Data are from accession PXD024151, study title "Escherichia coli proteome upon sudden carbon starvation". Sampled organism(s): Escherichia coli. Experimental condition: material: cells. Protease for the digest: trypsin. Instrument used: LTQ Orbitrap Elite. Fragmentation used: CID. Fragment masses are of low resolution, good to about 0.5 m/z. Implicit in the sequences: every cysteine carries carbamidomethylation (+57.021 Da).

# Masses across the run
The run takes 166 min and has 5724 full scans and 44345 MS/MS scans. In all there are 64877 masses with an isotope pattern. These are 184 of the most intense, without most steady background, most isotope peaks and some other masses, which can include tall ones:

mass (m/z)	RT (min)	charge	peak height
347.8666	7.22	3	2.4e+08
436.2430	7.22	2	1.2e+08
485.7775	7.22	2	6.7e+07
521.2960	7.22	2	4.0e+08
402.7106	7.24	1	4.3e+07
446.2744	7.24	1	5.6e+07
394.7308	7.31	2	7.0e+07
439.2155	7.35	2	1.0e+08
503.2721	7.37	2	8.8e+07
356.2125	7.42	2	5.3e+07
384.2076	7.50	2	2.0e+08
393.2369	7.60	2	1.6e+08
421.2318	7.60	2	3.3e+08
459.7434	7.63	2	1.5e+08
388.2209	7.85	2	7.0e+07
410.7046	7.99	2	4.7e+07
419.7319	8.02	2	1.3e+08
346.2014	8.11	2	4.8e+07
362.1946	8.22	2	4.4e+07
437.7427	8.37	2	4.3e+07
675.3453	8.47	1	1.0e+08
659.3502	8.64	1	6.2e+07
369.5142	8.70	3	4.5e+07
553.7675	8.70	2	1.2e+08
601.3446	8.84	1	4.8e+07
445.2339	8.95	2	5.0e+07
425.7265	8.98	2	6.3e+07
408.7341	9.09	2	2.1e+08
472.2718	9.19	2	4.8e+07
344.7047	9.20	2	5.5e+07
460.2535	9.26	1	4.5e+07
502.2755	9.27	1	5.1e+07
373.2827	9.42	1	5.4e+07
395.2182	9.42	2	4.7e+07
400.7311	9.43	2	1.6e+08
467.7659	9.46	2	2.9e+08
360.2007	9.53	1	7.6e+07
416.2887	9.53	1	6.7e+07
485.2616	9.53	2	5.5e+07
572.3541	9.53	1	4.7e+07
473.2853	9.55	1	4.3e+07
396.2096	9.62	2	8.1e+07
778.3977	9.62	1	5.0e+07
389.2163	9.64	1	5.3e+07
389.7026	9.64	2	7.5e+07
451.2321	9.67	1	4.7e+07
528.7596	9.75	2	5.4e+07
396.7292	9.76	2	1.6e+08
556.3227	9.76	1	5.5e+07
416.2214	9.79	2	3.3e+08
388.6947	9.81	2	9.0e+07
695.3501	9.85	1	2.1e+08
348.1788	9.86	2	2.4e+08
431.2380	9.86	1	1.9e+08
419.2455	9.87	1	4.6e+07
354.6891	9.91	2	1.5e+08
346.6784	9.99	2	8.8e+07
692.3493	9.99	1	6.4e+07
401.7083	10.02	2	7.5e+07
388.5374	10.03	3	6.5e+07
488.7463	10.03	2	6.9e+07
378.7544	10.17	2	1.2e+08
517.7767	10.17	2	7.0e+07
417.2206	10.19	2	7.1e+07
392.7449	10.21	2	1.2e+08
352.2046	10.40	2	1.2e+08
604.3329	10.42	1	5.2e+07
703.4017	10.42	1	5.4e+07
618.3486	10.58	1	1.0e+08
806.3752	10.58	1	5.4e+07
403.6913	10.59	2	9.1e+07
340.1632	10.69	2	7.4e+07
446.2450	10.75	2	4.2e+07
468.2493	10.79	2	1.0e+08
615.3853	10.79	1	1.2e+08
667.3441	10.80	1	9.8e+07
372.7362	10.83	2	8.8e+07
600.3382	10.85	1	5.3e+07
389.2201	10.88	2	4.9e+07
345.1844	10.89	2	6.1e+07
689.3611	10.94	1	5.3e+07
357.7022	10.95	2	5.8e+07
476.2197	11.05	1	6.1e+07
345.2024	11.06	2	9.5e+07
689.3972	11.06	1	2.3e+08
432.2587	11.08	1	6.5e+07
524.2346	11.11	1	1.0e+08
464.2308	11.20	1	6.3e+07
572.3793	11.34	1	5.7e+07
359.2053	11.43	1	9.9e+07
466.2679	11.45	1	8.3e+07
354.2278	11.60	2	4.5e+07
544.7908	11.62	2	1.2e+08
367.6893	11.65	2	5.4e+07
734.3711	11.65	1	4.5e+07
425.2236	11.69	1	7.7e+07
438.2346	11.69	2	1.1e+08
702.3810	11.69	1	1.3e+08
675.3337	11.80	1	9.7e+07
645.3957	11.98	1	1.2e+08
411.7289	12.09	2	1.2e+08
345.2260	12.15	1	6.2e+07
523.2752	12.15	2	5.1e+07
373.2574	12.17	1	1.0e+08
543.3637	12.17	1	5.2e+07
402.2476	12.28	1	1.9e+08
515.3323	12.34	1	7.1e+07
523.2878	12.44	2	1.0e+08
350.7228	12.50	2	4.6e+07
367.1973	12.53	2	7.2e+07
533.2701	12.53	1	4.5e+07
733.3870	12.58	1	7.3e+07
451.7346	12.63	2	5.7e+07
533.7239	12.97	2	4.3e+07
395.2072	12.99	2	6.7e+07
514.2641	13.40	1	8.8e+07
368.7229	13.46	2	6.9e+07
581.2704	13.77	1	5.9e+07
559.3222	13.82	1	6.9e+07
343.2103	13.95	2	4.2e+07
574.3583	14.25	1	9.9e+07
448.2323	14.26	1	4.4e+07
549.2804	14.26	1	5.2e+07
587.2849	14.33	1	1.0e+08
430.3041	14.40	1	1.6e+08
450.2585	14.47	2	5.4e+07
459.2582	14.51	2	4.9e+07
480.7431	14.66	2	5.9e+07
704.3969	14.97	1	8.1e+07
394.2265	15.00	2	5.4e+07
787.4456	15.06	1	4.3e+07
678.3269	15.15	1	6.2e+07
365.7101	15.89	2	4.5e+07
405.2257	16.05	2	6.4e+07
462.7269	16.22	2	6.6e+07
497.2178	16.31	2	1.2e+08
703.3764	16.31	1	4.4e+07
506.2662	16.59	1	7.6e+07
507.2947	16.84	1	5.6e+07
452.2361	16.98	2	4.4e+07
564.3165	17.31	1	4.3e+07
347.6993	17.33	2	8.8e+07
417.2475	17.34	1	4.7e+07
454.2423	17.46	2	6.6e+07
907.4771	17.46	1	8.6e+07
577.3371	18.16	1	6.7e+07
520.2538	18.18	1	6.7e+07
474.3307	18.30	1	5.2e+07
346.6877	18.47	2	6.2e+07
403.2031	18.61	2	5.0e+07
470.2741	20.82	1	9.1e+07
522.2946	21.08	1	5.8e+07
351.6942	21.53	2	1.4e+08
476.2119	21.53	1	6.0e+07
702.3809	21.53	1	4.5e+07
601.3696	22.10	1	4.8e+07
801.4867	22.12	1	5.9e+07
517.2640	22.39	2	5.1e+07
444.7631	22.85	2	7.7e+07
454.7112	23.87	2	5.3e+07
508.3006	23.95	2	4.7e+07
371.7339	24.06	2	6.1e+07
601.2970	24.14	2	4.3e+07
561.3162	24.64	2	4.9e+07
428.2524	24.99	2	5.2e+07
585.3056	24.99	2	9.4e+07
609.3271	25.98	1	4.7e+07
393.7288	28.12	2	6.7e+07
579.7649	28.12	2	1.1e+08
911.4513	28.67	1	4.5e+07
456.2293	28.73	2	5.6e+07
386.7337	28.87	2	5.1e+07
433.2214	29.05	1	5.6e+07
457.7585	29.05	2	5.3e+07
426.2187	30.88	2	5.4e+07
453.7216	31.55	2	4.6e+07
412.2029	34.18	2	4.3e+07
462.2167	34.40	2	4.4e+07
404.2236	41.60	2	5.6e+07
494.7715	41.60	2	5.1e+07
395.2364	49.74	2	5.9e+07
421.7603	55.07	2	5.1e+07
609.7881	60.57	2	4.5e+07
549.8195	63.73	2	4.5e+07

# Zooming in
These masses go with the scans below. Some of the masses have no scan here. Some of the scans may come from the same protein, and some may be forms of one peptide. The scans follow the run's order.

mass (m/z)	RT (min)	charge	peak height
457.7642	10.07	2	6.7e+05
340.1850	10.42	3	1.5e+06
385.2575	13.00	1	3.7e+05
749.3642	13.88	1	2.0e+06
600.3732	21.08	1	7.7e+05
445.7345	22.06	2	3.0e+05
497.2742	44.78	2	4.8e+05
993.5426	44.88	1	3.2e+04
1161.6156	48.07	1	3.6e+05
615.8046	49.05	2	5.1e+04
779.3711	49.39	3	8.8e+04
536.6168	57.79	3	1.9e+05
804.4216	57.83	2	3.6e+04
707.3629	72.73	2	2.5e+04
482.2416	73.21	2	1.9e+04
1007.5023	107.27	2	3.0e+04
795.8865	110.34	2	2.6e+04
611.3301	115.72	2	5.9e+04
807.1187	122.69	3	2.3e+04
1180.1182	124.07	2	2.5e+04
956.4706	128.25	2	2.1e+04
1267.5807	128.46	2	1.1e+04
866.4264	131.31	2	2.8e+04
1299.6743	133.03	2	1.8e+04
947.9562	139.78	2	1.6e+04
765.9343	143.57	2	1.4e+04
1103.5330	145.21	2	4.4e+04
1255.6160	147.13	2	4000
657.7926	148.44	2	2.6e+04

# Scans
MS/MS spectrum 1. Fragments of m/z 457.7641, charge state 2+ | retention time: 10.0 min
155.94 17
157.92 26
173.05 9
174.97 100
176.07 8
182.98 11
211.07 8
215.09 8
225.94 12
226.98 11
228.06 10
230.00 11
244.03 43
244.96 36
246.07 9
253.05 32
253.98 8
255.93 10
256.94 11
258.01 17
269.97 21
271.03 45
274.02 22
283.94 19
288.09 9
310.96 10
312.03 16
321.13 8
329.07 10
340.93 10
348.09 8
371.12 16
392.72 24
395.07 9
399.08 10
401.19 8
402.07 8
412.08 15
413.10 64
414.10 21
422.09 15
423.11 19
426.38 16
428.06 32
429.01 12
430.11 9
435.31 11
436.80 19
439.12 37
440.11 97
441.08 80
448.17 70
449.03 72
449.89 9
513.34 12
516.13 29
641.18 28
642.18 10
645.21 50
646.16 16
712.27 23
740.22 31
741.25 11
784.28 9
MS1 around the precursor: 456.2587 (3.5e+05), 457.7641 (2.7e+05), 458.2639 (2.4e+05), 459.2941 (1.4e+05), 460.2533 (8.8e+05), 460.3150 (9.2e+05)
Fragment assignments: 174.97 is y_1 | 645.21 is y_5 | 253.05 is b_2-NH3 | 740.22 is b_6 | 516.13 is y_4 | 641.18 is b_5 | 157.92 is y_1-NH3 | 274.02 is y_2 | 269.97 is b_2 | 646.16 is y_5 isotope | 371.12 is a_3 | 741.25 is b_6 isotope | 399.08 is b_3 | 642.18 is b_5 isotope | 784.28 is y_6-NH3 | 401.19 is y_6++ | 402.07 is y_3
Best candidate: LRENQVR
Est. probability: 99%
Protein: Isochorismate synthase EntC (entC, P0AEJ3)

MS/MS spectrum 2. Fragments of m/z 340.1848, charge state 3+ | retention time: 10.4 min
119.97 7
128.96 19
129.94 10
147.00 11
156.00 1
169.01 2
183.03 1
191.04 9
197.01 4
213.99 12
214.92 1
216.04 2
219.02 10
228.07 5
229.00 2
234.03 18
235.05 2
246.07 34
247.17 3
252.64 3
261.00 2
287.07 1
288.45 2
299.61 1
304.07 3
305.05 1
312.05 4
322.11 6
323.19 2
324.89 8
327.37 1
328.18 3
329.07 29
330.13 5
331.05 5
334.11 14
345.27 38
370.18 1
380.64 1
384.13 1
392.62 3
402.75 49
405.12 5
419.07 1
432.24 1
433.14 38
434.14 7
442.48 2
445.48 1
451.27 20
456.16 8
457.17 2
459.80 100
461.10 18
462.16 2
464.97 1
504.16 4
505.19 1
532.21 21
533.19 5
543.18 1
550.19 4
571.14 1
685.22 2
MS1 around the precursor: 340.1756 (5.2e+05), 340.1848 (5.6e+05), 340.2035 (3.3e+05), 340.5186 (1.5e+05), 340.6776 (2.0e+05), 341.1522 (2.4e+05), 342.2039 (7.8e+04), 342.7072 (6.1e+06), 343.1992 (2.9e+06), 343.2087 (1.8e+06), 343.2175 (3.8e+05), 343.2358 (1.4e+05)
Fragment assignments: 459.80 is y_8++ | 402.75 is y_7++ | 345.27 is y_6++ | 329.07 is b_3 | 128.96 is y_1-H2O | 234.03 is y_2 | 334.11 is prec-H2O+++ | 213.99 is b_2 | 147.00 is y_1 | 312.05 is b_3-NH3 | 197.01 is b_2-NH3 | 392.62 is b_7++ | 328.18 is b_6++ | 216.04 is y_2-H2O
Best candidate: VNDLRGESK as its M+1 isotope
Est. probability: 99%
Protein: Chaperone SurA (surA, P0ABZ8)

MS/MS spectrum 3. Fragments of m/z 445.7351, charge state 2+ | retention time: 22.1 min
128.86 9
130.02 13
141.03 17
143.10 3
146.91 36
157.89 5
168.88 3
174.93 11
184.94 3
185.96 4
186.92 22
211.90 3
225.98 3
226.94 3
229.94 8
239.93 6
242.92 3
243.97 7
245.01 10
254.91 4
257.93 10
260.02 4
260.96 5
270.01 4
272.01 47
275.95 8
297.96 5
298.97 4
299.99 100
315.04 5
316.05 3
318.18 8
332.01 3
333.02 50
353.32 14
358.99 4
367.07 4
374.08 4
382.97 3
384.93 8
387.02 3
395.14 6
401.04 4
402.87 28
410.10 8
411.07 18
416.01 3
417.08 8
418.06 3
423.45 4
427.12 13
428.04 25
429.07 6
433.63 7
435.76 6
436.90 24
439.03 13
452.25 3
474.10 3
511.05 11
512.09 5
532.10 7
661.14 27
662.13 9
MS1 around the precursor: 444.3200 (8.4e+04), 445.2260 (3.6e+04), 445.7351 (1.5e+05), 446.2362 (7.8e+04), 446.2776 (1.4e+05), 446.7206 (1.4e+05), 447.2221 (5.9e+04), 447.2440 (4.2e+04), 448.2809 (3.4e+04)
Fragment assignments: 299.99 is y_3-NH3 | 146.91 is y_1 | 661.14 is y_6 | 428.04 is b_4-H2O or y_4-NH3 | 436.90 is prec-H2O++ | 130.02 is y_1-NH3 | 128.86 is y_1-H2O | 662.13 is y_6 isotope | 229.94 is b_2 | 532.10 is y_5 | 358.99 is b_3 | 211.90 is b_2-H2O
Best candidate: QTESQAVK
Est. probability: 70%
Lower-ranked matches: another sequence or form (30%)
Protein: a variant or close relative of Uridine phosphorylase (udp, P12758), if the peptide is right

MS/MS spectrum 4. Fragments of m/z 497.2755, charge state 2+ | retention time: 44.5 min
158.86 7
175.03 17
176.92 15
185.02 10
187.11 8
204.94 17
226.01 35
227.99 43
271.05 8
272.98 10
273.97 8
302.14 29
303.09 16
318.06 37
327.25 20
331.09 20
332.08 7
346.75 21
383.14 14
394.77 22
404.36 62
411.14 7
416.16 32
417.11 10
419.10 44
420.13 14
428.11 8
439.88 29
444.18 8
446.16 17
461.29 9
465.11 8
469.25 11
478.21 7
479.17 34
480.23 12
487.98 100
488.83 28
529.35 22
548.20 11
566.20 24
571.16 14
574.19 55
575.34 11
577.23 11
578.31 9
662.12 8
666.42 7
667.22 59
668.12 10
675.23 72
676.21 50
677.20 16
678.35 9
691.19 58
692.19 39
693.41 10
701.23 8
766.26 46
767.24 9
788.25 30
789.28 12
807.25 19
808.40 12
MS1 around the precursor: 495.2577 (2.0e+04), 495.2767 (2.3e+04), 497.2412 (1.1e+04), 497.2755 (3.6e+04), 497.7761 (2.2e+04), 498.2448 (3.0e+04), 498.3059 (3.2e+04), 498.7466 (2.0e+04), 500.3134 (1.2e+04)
Fragment assignments: 487.98 is prec-H2O++ | 404.36 is y_6++ | 691.19 is b_6 | 416.16 is y_3 | 439.88 is y_7++ | 302.14 is b_3 | 529.35 is y_4 | 346.75 is y_5++ | 807.25 is y_6 | 175.03 is y_1 | 808.40 is y_6 isotope | 417.11 is y_3 isotope | 465.11 is b_4 | 187.11 is b_2 | 158.86 is a_2
Best candidate: DADYLIKR
Est. probability: 99%
Protein: Thiamine-monophosphate kinase (thiL, Q8XE87)

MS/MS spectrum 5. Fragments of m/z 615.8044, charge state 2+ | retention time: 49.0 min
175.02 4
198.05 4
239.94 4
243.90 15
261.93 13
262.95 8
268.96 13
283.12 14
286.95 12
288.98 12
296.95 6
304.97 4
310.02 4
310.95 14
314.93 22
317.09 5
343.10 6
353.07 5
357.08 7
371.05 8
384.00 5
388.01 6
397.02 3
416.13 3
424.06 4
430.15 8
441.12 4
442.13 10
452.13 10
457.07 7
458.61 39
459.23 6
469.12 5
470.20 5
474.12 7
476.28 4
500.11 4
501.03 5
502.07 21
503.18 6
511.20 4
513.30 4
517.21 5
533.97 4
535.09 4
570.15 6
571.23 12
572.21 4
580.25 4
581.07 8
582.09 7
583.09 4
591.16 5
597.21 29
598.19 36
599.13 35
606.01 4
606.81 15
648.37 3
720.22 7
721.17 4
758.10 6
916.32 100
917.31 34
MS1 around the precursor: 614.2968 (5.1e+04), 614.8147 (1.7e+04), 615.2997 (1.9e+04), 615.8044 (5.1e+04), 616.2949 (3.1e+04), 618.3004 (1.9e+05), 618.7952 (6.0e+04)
Fragment assignments: 916.32 is y_8 | 458.61 is y_8++ | 917.31 is y_8 isotope | 314.93 is b_4 | 243.90 is b_3 | 606.81 is prec-H2O++ | 261.93 is y_2 | 286.95 is a_4 | 571.23 is y_11-H2O++ | 720.22 is y_6 | 357.08 is y_3-H2O | 296.95 is b_4-H2O | 591.16 is y_5 | 384.00 is a_5 | 175.02 is y_1 | 511.20 is b_6
Best candidate: ADGAPVEDTLSR
Est. probability: 99%
Protein: DNA replication and repair protein RecF (recF, P0A7H2)

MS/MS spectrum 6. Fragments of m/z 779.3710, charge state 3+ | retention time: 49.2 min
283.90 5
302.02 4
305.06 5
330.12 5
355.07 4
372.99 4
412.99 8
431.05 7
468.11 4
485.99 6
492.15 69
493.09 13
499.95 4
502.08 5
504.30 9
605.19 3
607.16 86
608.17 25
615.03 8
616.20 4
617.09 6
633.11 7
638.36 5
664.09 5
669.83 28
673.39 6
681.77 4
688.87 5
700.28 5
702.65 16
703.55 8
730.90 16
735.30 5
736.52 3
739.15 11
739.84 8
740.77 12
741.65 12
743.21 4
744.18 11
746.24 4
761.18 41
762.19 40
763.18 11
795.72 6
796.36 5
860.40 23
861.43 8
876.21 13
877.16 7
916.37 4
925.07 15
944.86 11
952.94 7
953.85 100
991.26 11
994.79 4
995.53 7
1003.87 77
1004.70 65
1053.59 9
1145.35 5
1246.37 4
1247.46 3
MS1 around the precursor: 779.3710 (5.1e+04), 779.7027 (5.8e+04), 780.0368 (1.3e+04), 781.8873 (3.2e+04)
Fragment assignments: 953.85 is y_16++ | 1003.87 is y_17++ | 761.18 is y_6 | 669.83 is y_17+++ | 860.40 is y_14++ | 730.90 is b_13++ | 702.65 is y_18+++ | 925.07 is y_15++ | 876.21 is y_7 | 739.15 is y_12++ | 944.86 is y_16-NH3++ or y_16-H2O++ | 991.26 is y_8 | 744.18 is y_6-NH3 | 1053.59 is y_18++ | 504.30 is y_4 | 412.99 is b_4-H2O | 633.11 is y_5 | 431.05 is b_4 | 877.16 is y_7 isotope | 795.72 is y_13++ | 617.09 is b_6 | 673.39 is b_12++ | 330.12 is b_3 | 688.87 is y_11++ | 638.36 is y_10++ | 743.21 is y_6-H2O | 302.02 is a_3 | 746.24 is b_7
Best candidate: DDVTGEELTTRKDDQEETVR
Est. probability: 99%
Protein: Adenylate kinase (adk, P69442)

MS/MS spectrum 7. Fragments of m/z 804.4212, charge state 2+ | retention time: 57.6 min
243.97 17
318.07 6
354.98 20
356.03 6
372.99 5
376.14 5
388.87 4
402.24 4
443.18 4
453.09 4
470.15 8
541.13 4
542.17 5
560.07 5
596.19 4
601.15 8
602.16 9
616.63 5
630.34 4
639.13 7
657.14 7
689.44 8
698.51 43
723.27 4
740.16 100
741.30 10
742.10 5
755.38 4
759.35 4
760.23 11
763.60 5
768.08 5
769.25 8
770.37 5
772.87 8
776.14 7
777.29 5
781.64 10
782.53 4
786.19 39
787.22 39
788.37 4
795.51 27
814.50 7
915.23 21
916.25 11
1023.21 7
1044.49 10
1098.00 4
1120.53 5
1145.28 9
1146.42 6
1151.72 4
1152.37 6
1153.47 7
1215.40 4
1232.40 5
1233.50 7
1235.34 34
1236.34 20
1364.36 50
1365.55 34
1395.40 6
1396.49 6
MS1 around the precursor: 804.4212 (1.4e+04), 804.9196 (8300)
Fragment assignments: 740.16 is y_6-NH3 | 1364.36 is b_12 | 698.51 is y_12++ | 1235.34 is b_11 | 1365.55 is b_12 isotope | 795.51 is prec-H2O++ | 915.23 is y_8 | 354.98 is y_3-H2O | 1236.34 is b_11 isotope | 243.97 is y_2 | 916.25 is y_8 isotope | 1044.49 is y_9 | 741.30 is y_6-NH3 isotope | 1145.28 is y_10 | 601.15 is y_5 | 470.15 is y_4-H2O | 776.14 is b_7-H2O | 1395.40 is y_12 | 1146.42 is y_10 isotope | 1396.49 is y_12 isotope | 1120.53 is b_10 | 372.99 is y_3 | 616.63 is y_11++ | 376.14 is b_3 | 1232.40 is y_11 | 1215.40 is y_11-NH3
Best candidate: LVYSTETGRIDEPK
Est. probability: 99%
Protein: Uncharacterized protein YciH (yciH, P08245)

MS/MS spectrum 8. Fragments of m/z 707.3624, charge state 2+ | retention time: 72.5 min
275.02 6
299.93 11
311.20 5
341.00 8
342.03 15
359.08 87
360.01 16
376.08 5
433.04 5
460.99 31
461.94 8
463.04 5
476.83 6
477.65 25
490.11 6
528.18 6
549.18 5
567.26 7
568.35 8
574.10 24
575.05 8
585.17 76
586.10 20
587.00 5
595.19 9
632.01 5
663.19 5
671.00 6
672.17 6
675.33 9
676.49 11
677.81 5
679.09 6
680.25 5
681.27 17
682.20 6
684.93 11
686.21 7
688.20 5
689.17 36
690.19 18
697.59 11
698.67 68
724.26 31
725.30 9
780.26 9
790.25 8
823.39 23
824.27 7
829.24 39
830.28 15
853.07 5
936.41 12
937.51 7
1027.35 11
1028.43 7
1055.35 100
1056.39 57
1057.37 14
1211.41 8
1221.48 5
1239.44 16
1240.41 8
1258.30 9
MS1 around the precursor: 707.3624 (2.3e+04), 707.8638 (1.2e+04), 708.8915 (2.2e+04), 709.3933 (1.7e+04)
Fragment assignments: 1055.35 is b_9 | 359.08 is y_3 | 585.17 is y_5 | 698.67 is prec-H2O++ | 1056.39 is b_9 isotope | 829.24 is b_7 | 460.99 is b_4 | 724.26 is y_6-NH3 | 477.65 is y_8++ | 574.10 is b_5 | 823.39 is y_7-NH3 | 586.10 is y_5 isotope | 1239.44 is b_11 | 360.01 is y_3 isotope | 830.28 is b_7 isotope | 342.03 is y_3-NH3 | 936.41 is y_8-NH3 | 1027.35 is a_9 | 725.30 is y_6-NH3 isotope | 341.00 is y_3-H2O | 575.05 is b_5 isotope | 1240.41 is b_11 isotope | 1211.41 is a_11 | 461.94 is b_4 isotope | 937.51 is y_8-NH3 isotope | 824.27 is y_7-NH3 isotope | 275.02 is b_2 | 433.04 is a_4 | 1221.48 is b_11-H2O
Best candidate: [-17.0265]-QYGELVRPEPSR
Est. probability: 98%
Protein: ATP-dependent DNA helicase Rep (rep, P09980)

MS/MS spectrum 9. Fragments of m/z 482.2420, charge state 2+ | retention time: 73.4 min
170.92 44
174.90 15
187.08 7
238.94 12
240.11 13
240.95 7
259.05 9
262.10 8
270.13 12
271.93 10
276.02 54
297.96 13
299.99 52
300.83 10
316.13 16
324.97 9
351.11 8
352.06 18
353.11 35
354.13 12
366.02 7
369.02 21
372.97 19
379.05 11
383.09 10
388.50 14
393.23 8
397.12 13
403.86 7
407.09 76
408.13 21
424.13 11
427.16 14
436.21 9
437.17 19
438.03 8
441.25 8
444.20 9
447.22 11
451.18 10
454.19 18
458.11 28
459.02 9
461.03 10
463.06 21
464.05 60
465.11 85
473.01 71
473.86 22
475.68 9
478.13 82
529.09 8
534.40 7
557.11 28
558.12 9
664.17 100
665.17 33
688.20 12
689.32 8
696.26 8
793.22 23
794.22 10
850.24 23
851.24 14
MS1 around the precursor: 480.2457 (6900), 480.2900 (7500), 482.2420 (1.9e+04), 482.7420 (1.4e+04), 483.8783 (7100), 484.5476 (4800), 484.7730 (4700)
Fragment assignments: 664.17 is y_5 | 478.13 is y_4 | 407.09 is y_3 | 473.01 is prec-H2O++ | 276.02 is y_2 | 299.99 is b_3 | 170.92 is b_2 | 665.17 is y_5 isotope | 557.11 is b_5 | 458.11 is a_4 | 850.24 is y_7 | 793.22 is y_6 | 408.13 is y_3 isotope | 174.90 is y_1 | 851.24 is y_7 isotope | 397.12 is y_6++ | 688.20 is b_6 | 794.22 is y_6 isotope | 271.93 is a_3 | 259.05 is y_2-NH3 | 558.12 is b_5 isotope | 529.09 is a_5
Best candidate: LGEWAMTR
Est. probability: 99%
Protein: ATP-dependent DNA helicase Rep (rep, P09980)

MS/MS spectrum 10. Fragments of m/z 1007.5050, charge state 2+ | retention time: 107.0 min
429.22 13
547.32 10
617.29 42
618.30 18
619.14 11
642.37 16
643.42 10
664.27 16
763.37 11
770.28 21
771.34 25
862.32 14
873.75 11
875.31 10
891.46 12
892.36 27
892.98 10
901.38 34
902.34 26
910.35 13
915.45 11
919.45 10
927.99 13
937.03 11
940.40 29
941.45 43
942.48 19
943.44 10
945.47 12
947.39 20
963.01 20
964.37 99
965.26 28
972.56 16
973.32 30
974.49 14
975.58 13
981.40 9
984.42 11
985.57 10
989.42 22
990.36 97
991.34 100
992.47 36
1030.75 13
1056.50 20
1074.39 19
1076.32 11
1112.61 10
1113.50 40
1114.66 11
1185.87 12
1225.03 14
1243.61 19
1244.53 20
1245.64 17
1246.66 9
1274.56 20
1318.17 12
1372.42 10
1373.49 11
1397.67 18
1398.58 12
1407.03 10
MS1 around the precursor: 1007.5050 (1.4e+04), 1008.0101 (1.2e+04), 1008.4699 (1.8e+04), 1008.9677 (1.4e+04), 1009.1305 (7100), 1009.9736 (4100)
Fragment assignments: 617.29 is y_5 | 901.38 is y_15++ | 940.40 is y_8 | 902.34 is b_7 | 771.34 is b_6 | 1056.50 is b_9-H2O | 1243.61 is y_11 | 1074.39 is b_9 | 1397.67 is b_12 | 618.30 is y_5 isotope | 642.37 is b_5 | 1398.58 is b_12 isotope | 1112.61 is y_10
Best candidate: LVEYHQ[+0.9840]MTAPLIGYYSK
Est. probability: 65%
Lower-ranked matches: another sequence or form (35%)
Protein: Adenylate kinase (adk, P69442), if the peptide is right

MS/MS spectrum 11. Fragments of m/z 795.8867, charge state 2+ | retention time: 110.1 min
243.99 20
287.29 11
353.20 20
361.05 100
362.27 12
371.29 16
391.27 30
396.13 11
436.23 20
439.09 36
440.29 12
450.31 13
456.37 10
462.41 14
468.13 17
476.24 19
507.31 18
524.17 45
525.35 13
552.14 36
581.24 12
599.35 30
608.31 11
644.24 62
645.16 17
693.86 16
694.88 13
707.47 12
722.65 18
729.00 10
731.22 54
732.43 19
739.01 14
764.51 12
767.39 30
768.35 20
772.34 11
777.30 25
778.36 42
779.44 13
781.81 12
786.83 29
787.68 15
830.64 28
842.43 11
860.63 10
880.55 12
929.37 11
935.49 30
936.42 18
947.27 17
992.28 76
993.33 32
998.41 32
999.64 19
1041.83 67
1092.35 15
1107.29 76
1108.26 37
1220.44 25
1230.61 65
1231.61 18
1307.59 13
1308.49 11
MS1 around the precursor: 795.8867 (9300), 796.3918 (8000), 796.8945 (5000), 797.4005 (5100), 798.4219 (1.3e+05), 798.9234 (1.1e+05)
Fragment assignments: 361.05 is y_2 | 1107.29 is y_10 | 992.28 is y_9 | 1230.61 is b_13 | 644.24 is y_5 | 731.22 is y_6 | 1108.26 is y_10 isotope | 993.33 is y_9 isotope | 935.49 is y_8 | 599.35 is b_6 | 786.83 is prec-H2O++ | 1220.44 is y_11 | 353.20 is b_4-H2O | 476.24 is y_3 | 1231.61 is b_13 isotope | 936.42 is y_8 isotope | 468.13 is y_8++ | 645.16 is y_5 isotope | 947.27 is b_10 | 371.29 is b_4 | 1307.59 is y_12 | 581.24 is b_6-H2O | 842.43 is b_9-H2O | 929.37 is b_10-H2O | 1308.49 is y_12 isotope | 456.37 is a_5
Best candidate: IGLSLDGGM[+15.9949]SPADWR
Est. probability: 99%
Protein: Putative acyl-CoA thioester hydrolase YbhC (ybhC, P46130)

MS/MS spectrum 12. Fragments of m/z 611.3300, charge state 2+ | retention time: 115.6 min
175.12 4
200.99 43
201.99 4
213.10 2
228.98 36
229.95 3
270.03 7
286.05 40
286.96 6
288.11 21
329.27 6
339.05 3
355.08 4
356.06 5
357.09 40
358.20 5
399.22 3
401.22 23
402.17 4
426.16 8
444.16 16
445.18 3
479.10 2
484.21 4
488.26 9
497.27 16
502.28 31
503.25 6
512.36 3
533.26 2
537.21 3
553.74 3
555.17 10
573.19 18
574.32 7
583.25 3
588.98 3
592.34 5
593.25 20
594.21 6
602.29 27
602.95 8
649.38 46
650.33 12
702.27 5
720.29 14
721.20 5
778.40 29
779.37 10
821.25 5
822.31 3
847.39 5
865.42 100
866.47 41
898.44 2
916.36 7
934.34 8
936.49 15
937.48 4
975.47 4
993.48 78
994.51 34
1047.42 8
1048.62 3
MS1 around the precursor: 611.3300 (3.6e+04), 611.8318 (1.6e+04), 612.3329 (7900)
Fragment assignments: 865.42 is y_7 | 993.48 is y_9 | 649.38 is y_5 | 200.99 is a_2 | 866.47 is y_7 isotope | 286.05 is b_3 | 357.09 is b_4 | 228.98 is b_2 | 994.51 is y_9 isotope | 502.28 is y_4 | 778.40 is y_6 | 602.29 is prec-H2O++ | 401.22 is y_3 | 288.11 is y_2 | 573.19 is b_6 | 497.27 is y_9++ | 444.16 is b_5 | 936.49 is y_8 | 720.29 is b_7 | 650.33 is y_5 isotope | 555.17 is b_6-H2O | 779.37 is y_6 isotope | 488.26 is y_9-H2O++ | 934.34 is b_9 | 426.16 is b_5-H2O | 1047.42 is b_10 | 574.32 is b_6 isotope | 916.36 is b_9-H2O | 503.25 is y_4 isotope | 358.20 is b_4 isotope | 821.25 is b_8 | 702.27 is b_7-H2O | 847.39 is y_7-H2O | 721.20 is b_7 isotope | 937.48 is y_8 isotope | 975.47 is y_9-H2O | 484.21 is y_4-H2O | 402.17 is y_3 isotope | 175.12 is y_1 | 445.18 is b_5 isotope | 339.05 is b_4-H2O | 822.31 is b_8 isotope | 553.74 is y_10++ | 1048.62 is b_10 isotope
Best candidate: DLGASEFTILR
Est. probability: 99%
Protein: Spermidine/putrescine transport system permease protein PotC (potC, P0AFK8)

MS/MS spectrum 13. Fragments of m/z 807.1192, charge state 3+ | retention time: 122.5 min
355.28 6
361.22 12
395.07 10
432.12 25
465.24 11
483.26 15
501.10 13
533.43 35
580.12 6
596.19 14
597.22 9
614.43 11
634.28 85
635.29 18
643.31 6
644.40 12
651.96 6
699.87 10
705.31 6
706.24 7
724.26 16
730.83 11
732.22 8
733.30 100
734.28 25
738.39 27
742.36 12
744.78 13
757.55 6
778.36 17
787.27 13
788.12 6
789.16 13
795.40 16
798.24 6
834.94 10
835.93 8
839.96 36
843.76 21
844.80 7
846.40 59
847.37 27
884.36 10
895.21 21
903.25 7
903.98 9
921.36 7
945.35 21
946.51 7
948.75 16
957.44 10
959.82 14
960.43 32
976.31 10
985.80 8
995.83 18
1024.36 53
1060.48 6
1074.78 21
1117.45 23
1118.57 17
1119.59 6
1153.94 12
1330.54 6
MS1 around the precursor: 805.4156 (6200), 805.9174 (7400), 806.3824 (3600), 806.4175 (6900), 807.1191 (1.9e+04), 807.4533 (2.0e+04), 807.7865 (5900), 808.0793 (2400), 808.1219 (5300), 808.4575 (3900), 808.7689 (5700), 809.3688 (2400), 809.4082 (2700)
Fragment assignments: 733.30 is y_7 | 634.28 is y_6 | 846.40 is y_8 | 1024.36 is y_20++ | 839.96 is y_16++ | 533.43 is y_5 | 960.43 is y_18++ | 847.37 is y_8 isotope | 734.28 is y_7 isotope | 432.12 is y_4 | 1117.45 is y_11 | 945.35 is y_9 | 1074.78 is y_21++ | 843.76 is b_17++ | 995.83 is y_19++ | 635.29 is y_6 isotope | 778.36 is b_16-H2O++ | 1118.57 is y_11 isotope | 724.26 is b_8-H2O | 483.26 is b_6-H2O | 596.19 is b_7-H2O | 787.27 is b_16++ | 501.10 is b_6 | 1153.94 is y_23++ | 361.22 is y_3 | 742.36 is b_8 | 614.43 is b_7 | 834.94 is b_17-H2O++ | 884.36 is b_18-H2O++ | 976.31 is b_10 | 903.98 is y_17++ | 946.51 is y_9 isotope | 1060.48 is y_10 | 651.96 is b_13++ | 1330.54 is y_13
Best candidate: IGTTGAIQPHINVGDVLVTTASVR
Est. probability: 99%
Protein: Uridine phosphorylase (udp, P12758)

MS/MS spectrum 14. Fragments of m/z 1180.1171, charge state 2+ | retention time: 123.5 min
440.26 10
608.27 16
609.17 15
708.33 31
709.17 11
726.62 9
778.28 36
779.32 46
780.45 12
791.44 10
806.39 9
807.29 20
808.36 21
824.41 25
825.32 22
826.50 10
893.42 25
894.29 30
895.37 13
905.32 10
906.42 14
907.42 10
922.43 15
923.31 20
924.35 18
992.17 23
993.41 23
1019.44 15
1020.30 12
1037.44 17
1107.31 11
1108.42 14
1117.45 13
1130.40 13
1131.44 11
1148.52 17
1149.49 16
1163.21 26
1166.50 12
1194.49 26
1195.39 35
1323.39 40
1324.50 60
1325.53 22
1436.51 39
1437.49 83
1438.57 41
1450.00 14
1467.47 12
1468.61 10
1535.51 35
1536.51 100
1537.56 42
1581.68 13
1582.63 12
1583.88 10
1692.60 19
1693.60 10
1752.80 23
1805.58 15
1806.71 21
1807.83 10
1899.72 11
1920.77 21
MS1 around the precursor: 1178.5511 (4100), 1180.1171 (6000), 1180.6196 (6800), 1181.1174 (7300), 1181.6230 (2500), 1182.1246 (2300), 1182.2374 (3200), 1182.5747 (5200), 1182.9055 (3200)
Fragment assignments: 1323.39 is y_12 | 1436.51 is y_13 | 778.28 is y_7 | 1535.51 is y_14 | 708.33 is b_8-NH3 | 1194.49 is y_11 | 824.41 is b_9 | 893.42 is y_8 | 992.17 is y_9 | 923.31 is b_10 | 807.29 is b_9-NH3 | 1148.52 is b_12-NH3 | 608.27 is y_5 | 1149.49 is b_12-NH3 isotope | 1019.44 is b_11-NH3 | 1805.58 is y_17 | 906.42 is b_10-NH3 | 1581.68 is b_16 | 1130.40 is y_22++ | 1582.63 is b_16 isotope | 1020.30 is b_11-NH3 isotope | 709.17 is b_8-NH3 isotope | 1107.31 is y_10 | 907.42 is b_10-NH3 isotope | 905.32 is b_10-H2O | 440.26 is b_5 | 806.39 is b_9-H2O
Best candidate: VAAVVNNGVVLESDVDGLM[+15.9949]QSVK
Est. probability: 99%
Protein: Chaperone SurA (surA, P0ABZ8)

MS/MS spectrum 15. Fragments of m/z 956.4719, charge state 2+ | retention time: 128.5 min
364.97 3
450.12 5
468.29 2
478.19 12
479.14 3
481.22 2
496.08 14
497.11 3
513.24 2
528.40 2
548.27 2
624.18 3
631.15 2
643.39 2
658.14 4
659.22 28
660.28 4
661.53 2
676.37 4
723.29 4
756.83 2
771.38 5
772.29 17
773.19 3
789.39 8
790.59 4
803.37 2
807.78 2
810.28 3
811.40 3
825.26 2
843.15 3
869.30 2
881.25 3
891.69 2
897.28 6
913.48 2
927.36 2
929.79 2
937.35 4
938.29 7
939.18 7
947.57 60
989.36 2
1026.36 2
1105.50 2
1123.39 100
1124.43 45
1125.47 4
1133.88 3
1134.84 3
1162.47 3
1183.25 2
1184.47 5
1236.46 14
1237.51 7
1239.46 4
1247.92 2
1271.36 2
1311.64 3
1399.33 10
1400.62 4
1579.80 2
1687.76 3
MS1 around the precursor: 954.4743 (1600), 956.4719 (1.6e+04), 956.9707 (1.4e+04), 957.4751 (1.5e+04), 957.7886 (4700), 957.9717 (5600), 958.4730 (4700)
Fragment assignments: 1123.39 is y_9 | 947.57 is prec-H2O++ | 1124.43 is y_9 isotope | 659.22 is b_6-NH3 | 772.29 is b_7-NH3 | 496.08 is y_4 or b_5-NH3 | 1236.46 is y_10 | 478.19 is y_4-H2O | 1399.33 is y_11 | 789.39 is b_7 | 1237.51 is y_10 isotope | 897.28 is y_7 | 771.38 is b_7-H2O | 676.37 is b_6 | 660.28 is b_6-NH3 isotope | 658.14 is b_6-H2O | 810.28 is y_6 | 624.18 is y_5 | 773.19 is b_7-NH3 isotope | 756.83 is y_12++ | 1271.36 is b_11-NH3 | 1105.50 is y_9-H2O | 1026.36 is y_8 | 869.30 is b_8-NH3 | 513.24 is b_5
Best candidate: QPSSLYIPESWQSFSR
Est. probability: 99%
Protein: Isochorismate synthase EntC (entC, P0AEJ3)

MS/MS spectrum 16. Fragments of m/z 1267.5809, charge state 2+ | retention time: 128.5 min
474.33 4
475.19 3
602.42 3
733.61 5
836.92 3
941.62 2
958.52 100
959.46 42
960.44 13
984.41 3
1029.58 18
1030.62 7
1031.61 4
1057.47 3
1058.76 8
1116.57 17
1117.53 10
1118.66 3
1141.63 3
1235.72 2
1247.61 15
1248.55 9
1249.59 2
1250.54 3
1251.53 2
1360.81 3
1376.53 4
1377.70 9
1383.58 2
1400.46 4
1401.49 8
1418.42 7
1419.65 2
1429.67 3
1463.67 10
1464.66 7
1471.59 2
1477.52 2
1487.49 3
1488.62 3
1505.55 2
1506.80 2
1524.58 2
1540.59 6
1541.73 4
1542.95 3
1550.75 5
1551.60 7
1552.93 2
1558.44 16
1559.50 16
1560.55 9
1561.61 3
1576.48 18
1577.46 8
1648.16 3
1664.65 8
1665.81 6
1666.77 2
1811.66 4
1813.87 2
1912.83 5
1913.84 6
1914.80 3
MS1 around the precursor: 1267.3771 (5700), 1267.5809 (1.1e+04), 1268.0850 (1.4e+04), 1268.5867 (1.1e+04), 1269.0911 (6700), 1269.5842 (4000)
Fragment assignments: 958.52 is y_8 | 959.46 is y_8 isotope | 1029.58 is y_9 | 1576.48 is b_15 | 1116.57 is y_10 | 1247.61 is y_11 | 1117.53 is y_10 isotope | 1463.67 is y_13 | 1248.55 is y_11 isotope | 1664.65 is y_15 | 1401.49 is b_13-NH3 | 1577.46 is b_15 isotope | 1030.62 is y_9 isotope | 1464.66 is y_13 isotope | 1418.42 is b_13 | 1665.81 is y_15 isotope | 1913.84 is y_17 isotope | 1912.83 is y_17 | 1550.75 is y_14 | 474.33 is y_4 | 1400.46 is b_13-H2O | 1488.62 is b_14-NH3 | 1487.49 is b_14-H2O | 602.42 is y_5 | 984.41 is b_9 | 1505.55 is b_14
Best candidate: SFGAMQTFNSSEMSAPQMQSVLR
Est. probability: 99%
Protein: Galactitol 1-phosphate 5-dehydrogenase (gatD, P0A9S4)

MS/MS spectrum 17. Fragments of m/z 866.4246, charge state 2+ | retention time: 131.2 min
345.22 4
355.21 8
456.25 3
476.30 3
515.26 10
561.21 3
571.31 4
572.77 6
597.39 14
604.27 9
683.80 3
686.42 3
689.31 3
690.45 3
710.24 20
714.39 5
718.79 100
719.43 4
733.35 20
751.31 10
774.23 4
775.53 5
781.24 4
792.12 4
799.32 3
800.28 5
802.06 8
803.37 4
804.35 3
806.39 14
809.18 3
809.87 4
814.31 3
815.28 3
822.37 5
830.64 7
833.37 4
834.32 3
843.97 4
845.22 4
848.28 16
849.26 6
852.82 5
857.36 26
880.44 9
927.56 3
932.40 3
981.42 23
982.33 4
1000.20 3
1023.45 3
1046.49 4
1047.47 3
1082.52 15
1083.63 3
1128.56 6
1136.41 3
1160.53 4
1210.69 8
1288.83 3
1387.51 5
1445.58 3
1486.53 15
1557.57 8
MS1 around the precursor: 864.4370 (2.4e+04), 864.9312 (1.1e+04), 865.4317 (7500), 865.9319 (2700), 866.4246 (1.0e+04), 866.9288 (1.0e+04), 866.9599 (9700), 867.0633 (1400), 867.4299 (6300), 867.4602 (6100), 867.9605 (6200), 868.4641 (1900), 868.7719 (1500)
Fragment assignments: 718.79 is y_12++ | 857.36 is prec-H2O++ | 981.42 is y_8 | 733.35 is y_6 | 1082.52 is y_9 | 1486.53 is b_13 | 751.31 is b_7 | 880.44 is y_7 | 604.27 is y_5 | 1210.69 is y_10 | 1557.57 is b_14 | 1128.56 is b_10 | 775.53 is y_13++ | 1387.51 is b_12 | 982.33 is y_8 isotope | 345.22 is y_3 | 476.30 is y_4 | 1083.63 is y_9 isotope
Best candidate: [-17.0265]-QAIPEQTTFEQMVAR
Est. probability: 99%
Protein: Isochorismate synthase EntC (entC, P0AEJ3)

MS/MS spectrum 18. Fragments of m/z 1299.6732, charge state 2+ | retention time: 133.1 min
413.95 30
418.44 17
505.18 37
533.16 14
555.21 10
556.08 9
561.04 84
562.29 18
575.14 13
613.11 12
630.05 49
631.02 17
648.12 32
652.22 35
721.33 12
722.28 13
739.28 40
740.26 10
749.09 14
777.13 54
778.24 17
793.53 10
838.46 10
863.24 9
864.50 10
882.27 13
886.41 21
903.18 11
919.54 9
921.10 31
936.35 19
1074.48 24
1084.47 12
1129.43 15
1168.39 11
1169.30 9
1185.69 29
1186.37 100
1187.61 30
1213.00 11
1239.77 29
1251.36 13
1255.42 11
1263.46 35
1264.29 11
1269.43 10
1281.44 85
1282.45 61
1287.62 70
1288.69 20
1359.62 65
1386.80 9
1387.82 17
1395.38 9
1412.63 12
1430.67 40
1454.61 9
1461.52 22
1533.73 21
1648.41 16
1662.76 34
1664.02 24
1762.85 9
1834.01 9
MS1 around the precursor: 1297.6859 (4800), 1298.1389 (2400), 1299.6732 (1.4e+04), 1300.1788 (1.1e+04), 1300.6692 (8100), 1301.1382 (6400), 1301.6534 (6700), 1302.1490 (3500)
Fragment assignments: 1186.37 is y_13 | 1287.62 is y_14 | 1662.76 is y_17 | 1533.73 is y_16 | 1288.69 is y_14 isotope | 936.35 is b_9 | 1129.43 is y_12 | 1412.63 is b_13 | 919.54 is b_9-NH3 | 1386.80 is y_15
Best candidate: LNPGQQQAVEFVTGPCLVLAGAGSGK
Est. probability: 60%
Lower-ranked matches: another sequence or form (40%)
Protein: ATP-dependent DNA helicase Rep (rep, P09980), if the peptide is right

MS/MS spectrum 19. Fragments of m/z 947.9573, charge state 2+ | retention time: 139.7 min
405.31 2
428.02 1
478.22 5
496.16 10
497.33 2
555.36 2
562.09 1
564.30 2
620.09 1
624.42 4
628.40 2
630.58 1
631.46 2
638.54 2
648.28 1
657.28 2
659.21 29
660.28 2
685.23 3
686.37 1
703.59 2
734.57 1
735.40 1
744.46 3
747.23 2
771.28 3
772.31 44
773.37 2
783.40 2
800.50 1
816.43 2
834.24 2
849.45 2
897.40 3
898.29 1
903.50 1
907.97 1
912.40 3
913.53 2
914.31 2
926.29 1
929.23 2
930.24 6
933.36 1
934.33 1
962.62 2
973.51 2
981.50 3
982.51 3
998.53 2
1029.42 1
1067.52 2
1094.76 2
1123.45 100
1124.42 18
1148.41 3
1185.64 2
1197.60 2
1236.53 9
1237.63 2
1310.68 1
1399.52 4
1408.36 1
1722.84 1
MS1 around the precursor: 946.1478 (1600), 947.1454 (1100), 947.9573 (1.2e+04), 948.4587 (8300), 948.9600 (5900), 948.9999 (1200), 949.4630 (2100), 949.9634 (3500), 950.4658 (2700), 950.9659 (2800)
Against scan 15, this peptide measures about 17.03 Da lighter. Recurring here: that scan's y_5, y_7, y_9 and y_10. Shifted by that mass: that scan's b_6 to 659.21, b_7 to 772.31.
Fragment assignments: 1123.45 is y_9 | 772.31 is b_7 | 659.21 is b_6 | 1124.42 is y_9 isotope | 496.16 is y_4 or b_5 | 1236.53 is y_10 | 624.42 is y_5 | 981.50 is b_9-NH3 | 744.46 is a_7 | 897.40 is y_7 | 998.53 is b_9 | 660.28 is b_6 isotope | 1237.63 is y_10 isotope | 773.37 is b_7 isotope | 898.29 is y_7 isotope
Best candidate: [-17.0265]-QPSSLYIPESWQSFSR
Est. probability: 90%
Protein: Isochorismate synthase EntC (entC, P0AEJ3)

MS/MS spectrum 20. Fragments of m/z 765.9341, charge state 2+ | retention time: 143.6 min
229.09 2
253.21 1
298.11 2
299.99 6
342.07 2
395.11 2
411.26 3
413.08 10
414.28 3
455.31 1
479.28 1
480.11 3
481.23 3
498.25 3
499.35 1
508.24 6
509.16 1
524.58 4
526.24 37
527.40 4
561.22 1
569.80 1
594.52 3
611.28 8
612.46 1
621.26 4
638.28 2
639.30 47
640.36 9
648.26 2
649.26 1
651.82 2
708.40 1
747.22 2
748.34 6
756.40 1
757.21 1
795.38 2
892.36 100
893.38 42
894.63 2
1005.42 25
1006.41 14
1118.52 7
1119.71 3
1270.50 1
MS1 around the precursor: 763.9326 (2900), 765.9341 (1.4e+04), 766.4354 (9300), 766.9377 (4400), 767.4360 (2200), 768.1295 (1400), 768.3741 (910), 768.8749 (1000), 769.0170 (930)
Fragment assignments: 892.36 is y_8 | 639.30 is b_6 | 893.38 is y_8 isotope | 526.24 is b_5 | 1005.42 is y_9 | 1006.41 is y_9 isotope | 413.08 is b_4 | 640.36 is b_6 isotope | 611.28 is a_6 | 1118.52 is y_10 | 508.24 is b_5-H2O | 621.26 is b_6-H2O | 527.40 is b_5 isotope | 498.25 is a_5 | 414.28 is b_4 isotope | 1119.71 is y_10 isotope | 795.38 is y_7 | 651.82 is y_12++ | 229.09 is b_2 | 648.26 is y_6 | 342.07 is b_3 | 395.11 is b_4-H2O | 509.16 is b_5-H2O isotope | 561.22 is y_5
Best candidate: IDLALLPFSDALSR
Est. probability: 99%
Protein: Thiamine-monophosphate kinase (thiL, Q8XE87)

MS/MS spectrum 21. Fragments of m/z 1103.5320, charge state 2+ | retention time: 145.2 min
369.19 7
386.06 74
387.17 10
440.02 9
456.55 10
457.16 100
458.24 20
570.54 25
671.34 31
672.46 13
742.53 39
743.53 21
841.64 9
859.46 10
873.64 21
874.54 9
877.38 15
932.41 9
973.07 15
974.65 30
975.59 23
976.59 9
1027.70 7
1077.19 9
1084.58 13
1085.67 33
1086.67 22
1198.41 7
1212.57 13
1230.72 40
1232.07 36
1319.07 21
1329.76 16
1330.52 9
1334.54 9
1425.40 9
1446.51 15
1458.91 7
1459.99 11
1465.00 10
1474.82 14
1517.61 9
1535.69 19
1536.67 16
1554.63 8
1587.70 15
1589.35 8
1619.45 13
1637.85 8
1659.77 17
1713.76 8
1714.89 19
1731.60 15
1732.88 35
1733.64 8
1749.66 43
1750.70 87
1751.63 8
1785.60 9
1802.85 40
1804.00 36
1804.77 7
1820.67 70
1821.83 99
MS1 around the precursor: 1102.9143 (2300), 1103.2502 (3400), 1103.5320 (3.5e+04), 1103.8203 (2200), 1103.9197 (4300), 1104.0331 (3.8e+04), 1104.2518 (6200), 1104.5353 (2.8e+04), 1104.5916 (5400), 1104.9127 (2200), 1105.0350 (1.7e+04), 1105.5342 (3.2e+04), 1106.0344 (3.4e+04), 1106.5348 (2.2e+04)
Fragment assignments: 457.16 is y_4 | 386.06 is y_3 | 1820.67 is b_17 | 1749.66 is b_16 | 1802.85 is b_17-H2O | 1230.72 is y_11 | 742.53 is y_7 | 1804.00 is b_17-H2O isotope | 671.34 is y_6 | 974.65 is y_9 | 570.54 is y_5 | 975.59 is y_9 isotope | 873.64 is y_8 | 743.53 is y_7 isotope | 458.24 is y_4 isotope | 1535.69 is b_14 | 1329.76 is y_12 | 1536.67 is b_14 isotope | 1446.51 is b_13-H2O | 1587.70 is y_14 | 877.38 is b_8 | 1212.57 is y_11-H2O | 1084.58 is y_10-H2O | 672.46 is y_6 isotope | 387.17 is y_3 isotope | 859.46 is b_8-H2O | 874.54 is y_8 isotope | 1517.61 is b_14-H2O | 1458.91 is y_13 | 369.19 is y_3-NH3
Best candidate: MDTSLAEEVQQTMATLAPNR
Est. probability: 99%
Protein: Isochorismate synthase EntC (entC, P0AEJ3)

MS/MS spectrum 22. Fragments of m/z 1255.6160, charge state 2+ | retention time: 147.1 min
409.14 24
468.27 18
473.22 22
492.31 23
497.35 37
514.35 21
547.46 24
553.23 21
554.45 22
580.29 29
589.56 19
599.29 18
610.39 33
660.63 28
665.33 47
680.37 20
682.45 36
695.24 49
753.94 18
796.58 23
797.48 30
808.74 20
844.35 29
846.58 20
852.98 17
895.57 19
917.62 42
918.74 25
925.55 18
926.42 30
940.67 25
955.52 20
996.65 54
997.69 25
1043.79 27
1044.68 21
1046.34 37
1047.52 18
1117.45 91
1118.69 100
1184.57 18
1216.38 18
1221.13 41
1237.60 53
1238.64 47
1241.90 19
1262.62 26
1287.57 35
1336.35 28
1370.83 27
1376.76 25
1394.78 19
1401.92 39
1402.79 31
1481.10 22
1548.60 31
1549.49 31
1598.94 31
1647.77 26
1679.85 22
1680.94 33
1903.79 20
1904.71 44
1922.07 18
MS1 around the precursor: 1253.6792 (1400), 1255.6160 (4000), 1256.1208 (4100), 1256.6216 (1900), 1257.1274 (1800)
Fragment assignments: 1117.45 is y_12 | 917.62 is y_10 | 1401.92 is y_15 | 1046.34 is y_11 | 1287.57 is y_14 | 1402.79 is y_15 isotope | 1549.49 is y_16 isotope | 1548.60 is y_16 | 1647.77 is b_15-NH3 | 918.74 is y_10 isotope | 1679.85 is y_17 | 1903.79 is b_18-H2O or y_19-H2O | 846.58 is y_9 | 1922.07 is y_19 or b_18 | 1047.52 is y_11 isotope | 1216.38 is y_13
Best candidate: MDLTQLEMFNAVAEAGSITQAAAK
Est. probability: 90%
Protein: Uncharacterized HTH-type transcriptional regulator YneJ (yneJ, P77309)

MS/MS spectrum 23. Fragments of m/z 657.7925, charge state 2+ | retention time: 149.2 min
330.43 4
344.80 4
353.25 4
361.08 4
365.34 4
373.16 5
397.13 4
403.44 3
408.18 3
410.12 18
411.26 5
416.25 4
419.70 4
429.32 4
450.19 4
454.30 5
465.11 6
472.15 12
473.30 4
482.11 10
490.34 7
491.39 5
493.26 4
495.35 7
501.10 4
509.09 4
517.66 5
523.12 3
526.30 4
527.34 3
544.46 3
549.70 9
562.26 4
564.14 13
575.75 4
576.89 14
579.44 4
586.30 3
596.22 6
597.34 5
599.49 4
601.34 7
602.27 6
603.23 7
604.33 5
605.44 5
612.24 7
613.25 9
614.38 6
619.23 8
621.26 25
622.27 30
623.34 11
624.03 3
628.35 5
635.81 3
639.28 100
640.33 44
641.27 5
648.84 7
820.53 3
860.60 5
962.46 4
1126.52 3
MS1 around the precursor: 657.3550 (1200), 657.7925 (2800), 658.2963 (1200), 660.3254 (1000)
Fragment assignments: -
Best candidate: none found

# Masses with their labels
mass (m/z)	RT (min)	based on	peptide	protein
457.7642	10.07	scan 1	LRENQVR	entC
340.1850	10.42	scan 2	VNDLRGESK as its M+1 isotope	surA
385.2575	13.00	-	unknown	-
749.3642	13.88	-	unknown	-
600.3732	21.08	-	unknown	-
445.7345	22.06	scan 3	QTESQAVK (uncertain)	a variant or close relative of udp, if the peptide is right
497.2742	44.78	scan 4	DADYLIKR	thiL
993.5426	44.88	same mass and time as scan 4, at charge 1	DADYLIKR	thiL
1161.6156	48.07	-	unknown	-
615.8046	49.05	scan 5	ADGAPVEDTLSR	recF
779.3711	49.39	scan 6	DDVTGEELTTRKDDQEETVR	adk
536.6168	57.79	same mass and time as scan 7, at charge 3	LVYSTETGRIDEPK	yciH
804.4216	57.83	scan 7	LVYSTETGRIDEPK	yciH
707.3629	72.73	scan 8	[-17.0265]-QYGELVRPEPSR	rep
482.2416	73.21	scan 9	LGEWAMTR	rep
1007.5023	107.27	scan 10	LVEYHQ[+0.9840]MTAPLIGYYSK (uncertain)	adk, if the peptide is right
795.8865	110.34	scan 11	IGLSLDGGM[+15.9949]SPADWR	ybhC
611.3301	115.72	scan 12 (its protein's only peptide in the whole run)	DLGASEFTILR	potC (rests on one peptide)
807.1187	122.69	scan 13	IGTTGAIQPHINVGDVLVTTASVR	udp
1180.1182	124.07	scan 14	VAAVVNNGVVLESDVDGLM[+15.9949]QSVK	surA
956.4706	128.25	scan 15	QPSSLYIPESWQSFSR	entC
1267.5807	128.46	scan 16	SFGAMQTFNSSEMSAPQMQSVLR	gatD
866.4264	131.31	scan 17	[-17.0265]-QAIPEQTTFEQMVAR	entC
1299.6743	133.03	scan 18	LNPGQQQAVEFVTGPCLVLAGAGSGK (uncertain)	rep, if the peptide is right
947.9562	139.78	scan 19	[-17.0265]-QPSSLYIPESWQSFSR	entC
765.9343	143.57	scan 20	IDLALLPFSDALSR	thiL
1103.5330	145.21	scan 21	MDTSLAEEVQQTMATLAPNR	entC
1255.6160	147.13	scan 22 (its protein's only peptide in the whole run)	MDLTQLEMFNAVAEAGSITQAAAK	yneJ (rests on one peptide)
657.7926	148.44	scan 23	unknown	-

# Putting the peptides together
- Scans 1, 15, 17, 19 and 21: 4 peptides of Isochorismate synthase EntC (entC, P0AEJ3). These scans cover residues 1-20, 84-99, 121-135 and 351-357 of its 391 residues.
- Scans 2 and 14: 2 peptides of Chaperone SurA (surA, P0ABZ8). These scans cover residues 28-50 and 270-278 of its 428 residues.
- Scans 4 and 20: 2 peptides of Thiamine-monophosphate kinase (thiL, Q8XE87). These scans cover residues 182-189 and 234-247 of its 325 residues.
- Scans 8 and 9: 2 peptides of ATP-dependent DNA helicase Rep (rep, P09980). These scans cover residues 421-428 and 617-628 of its 673 residues. Scan 18 may belong here too.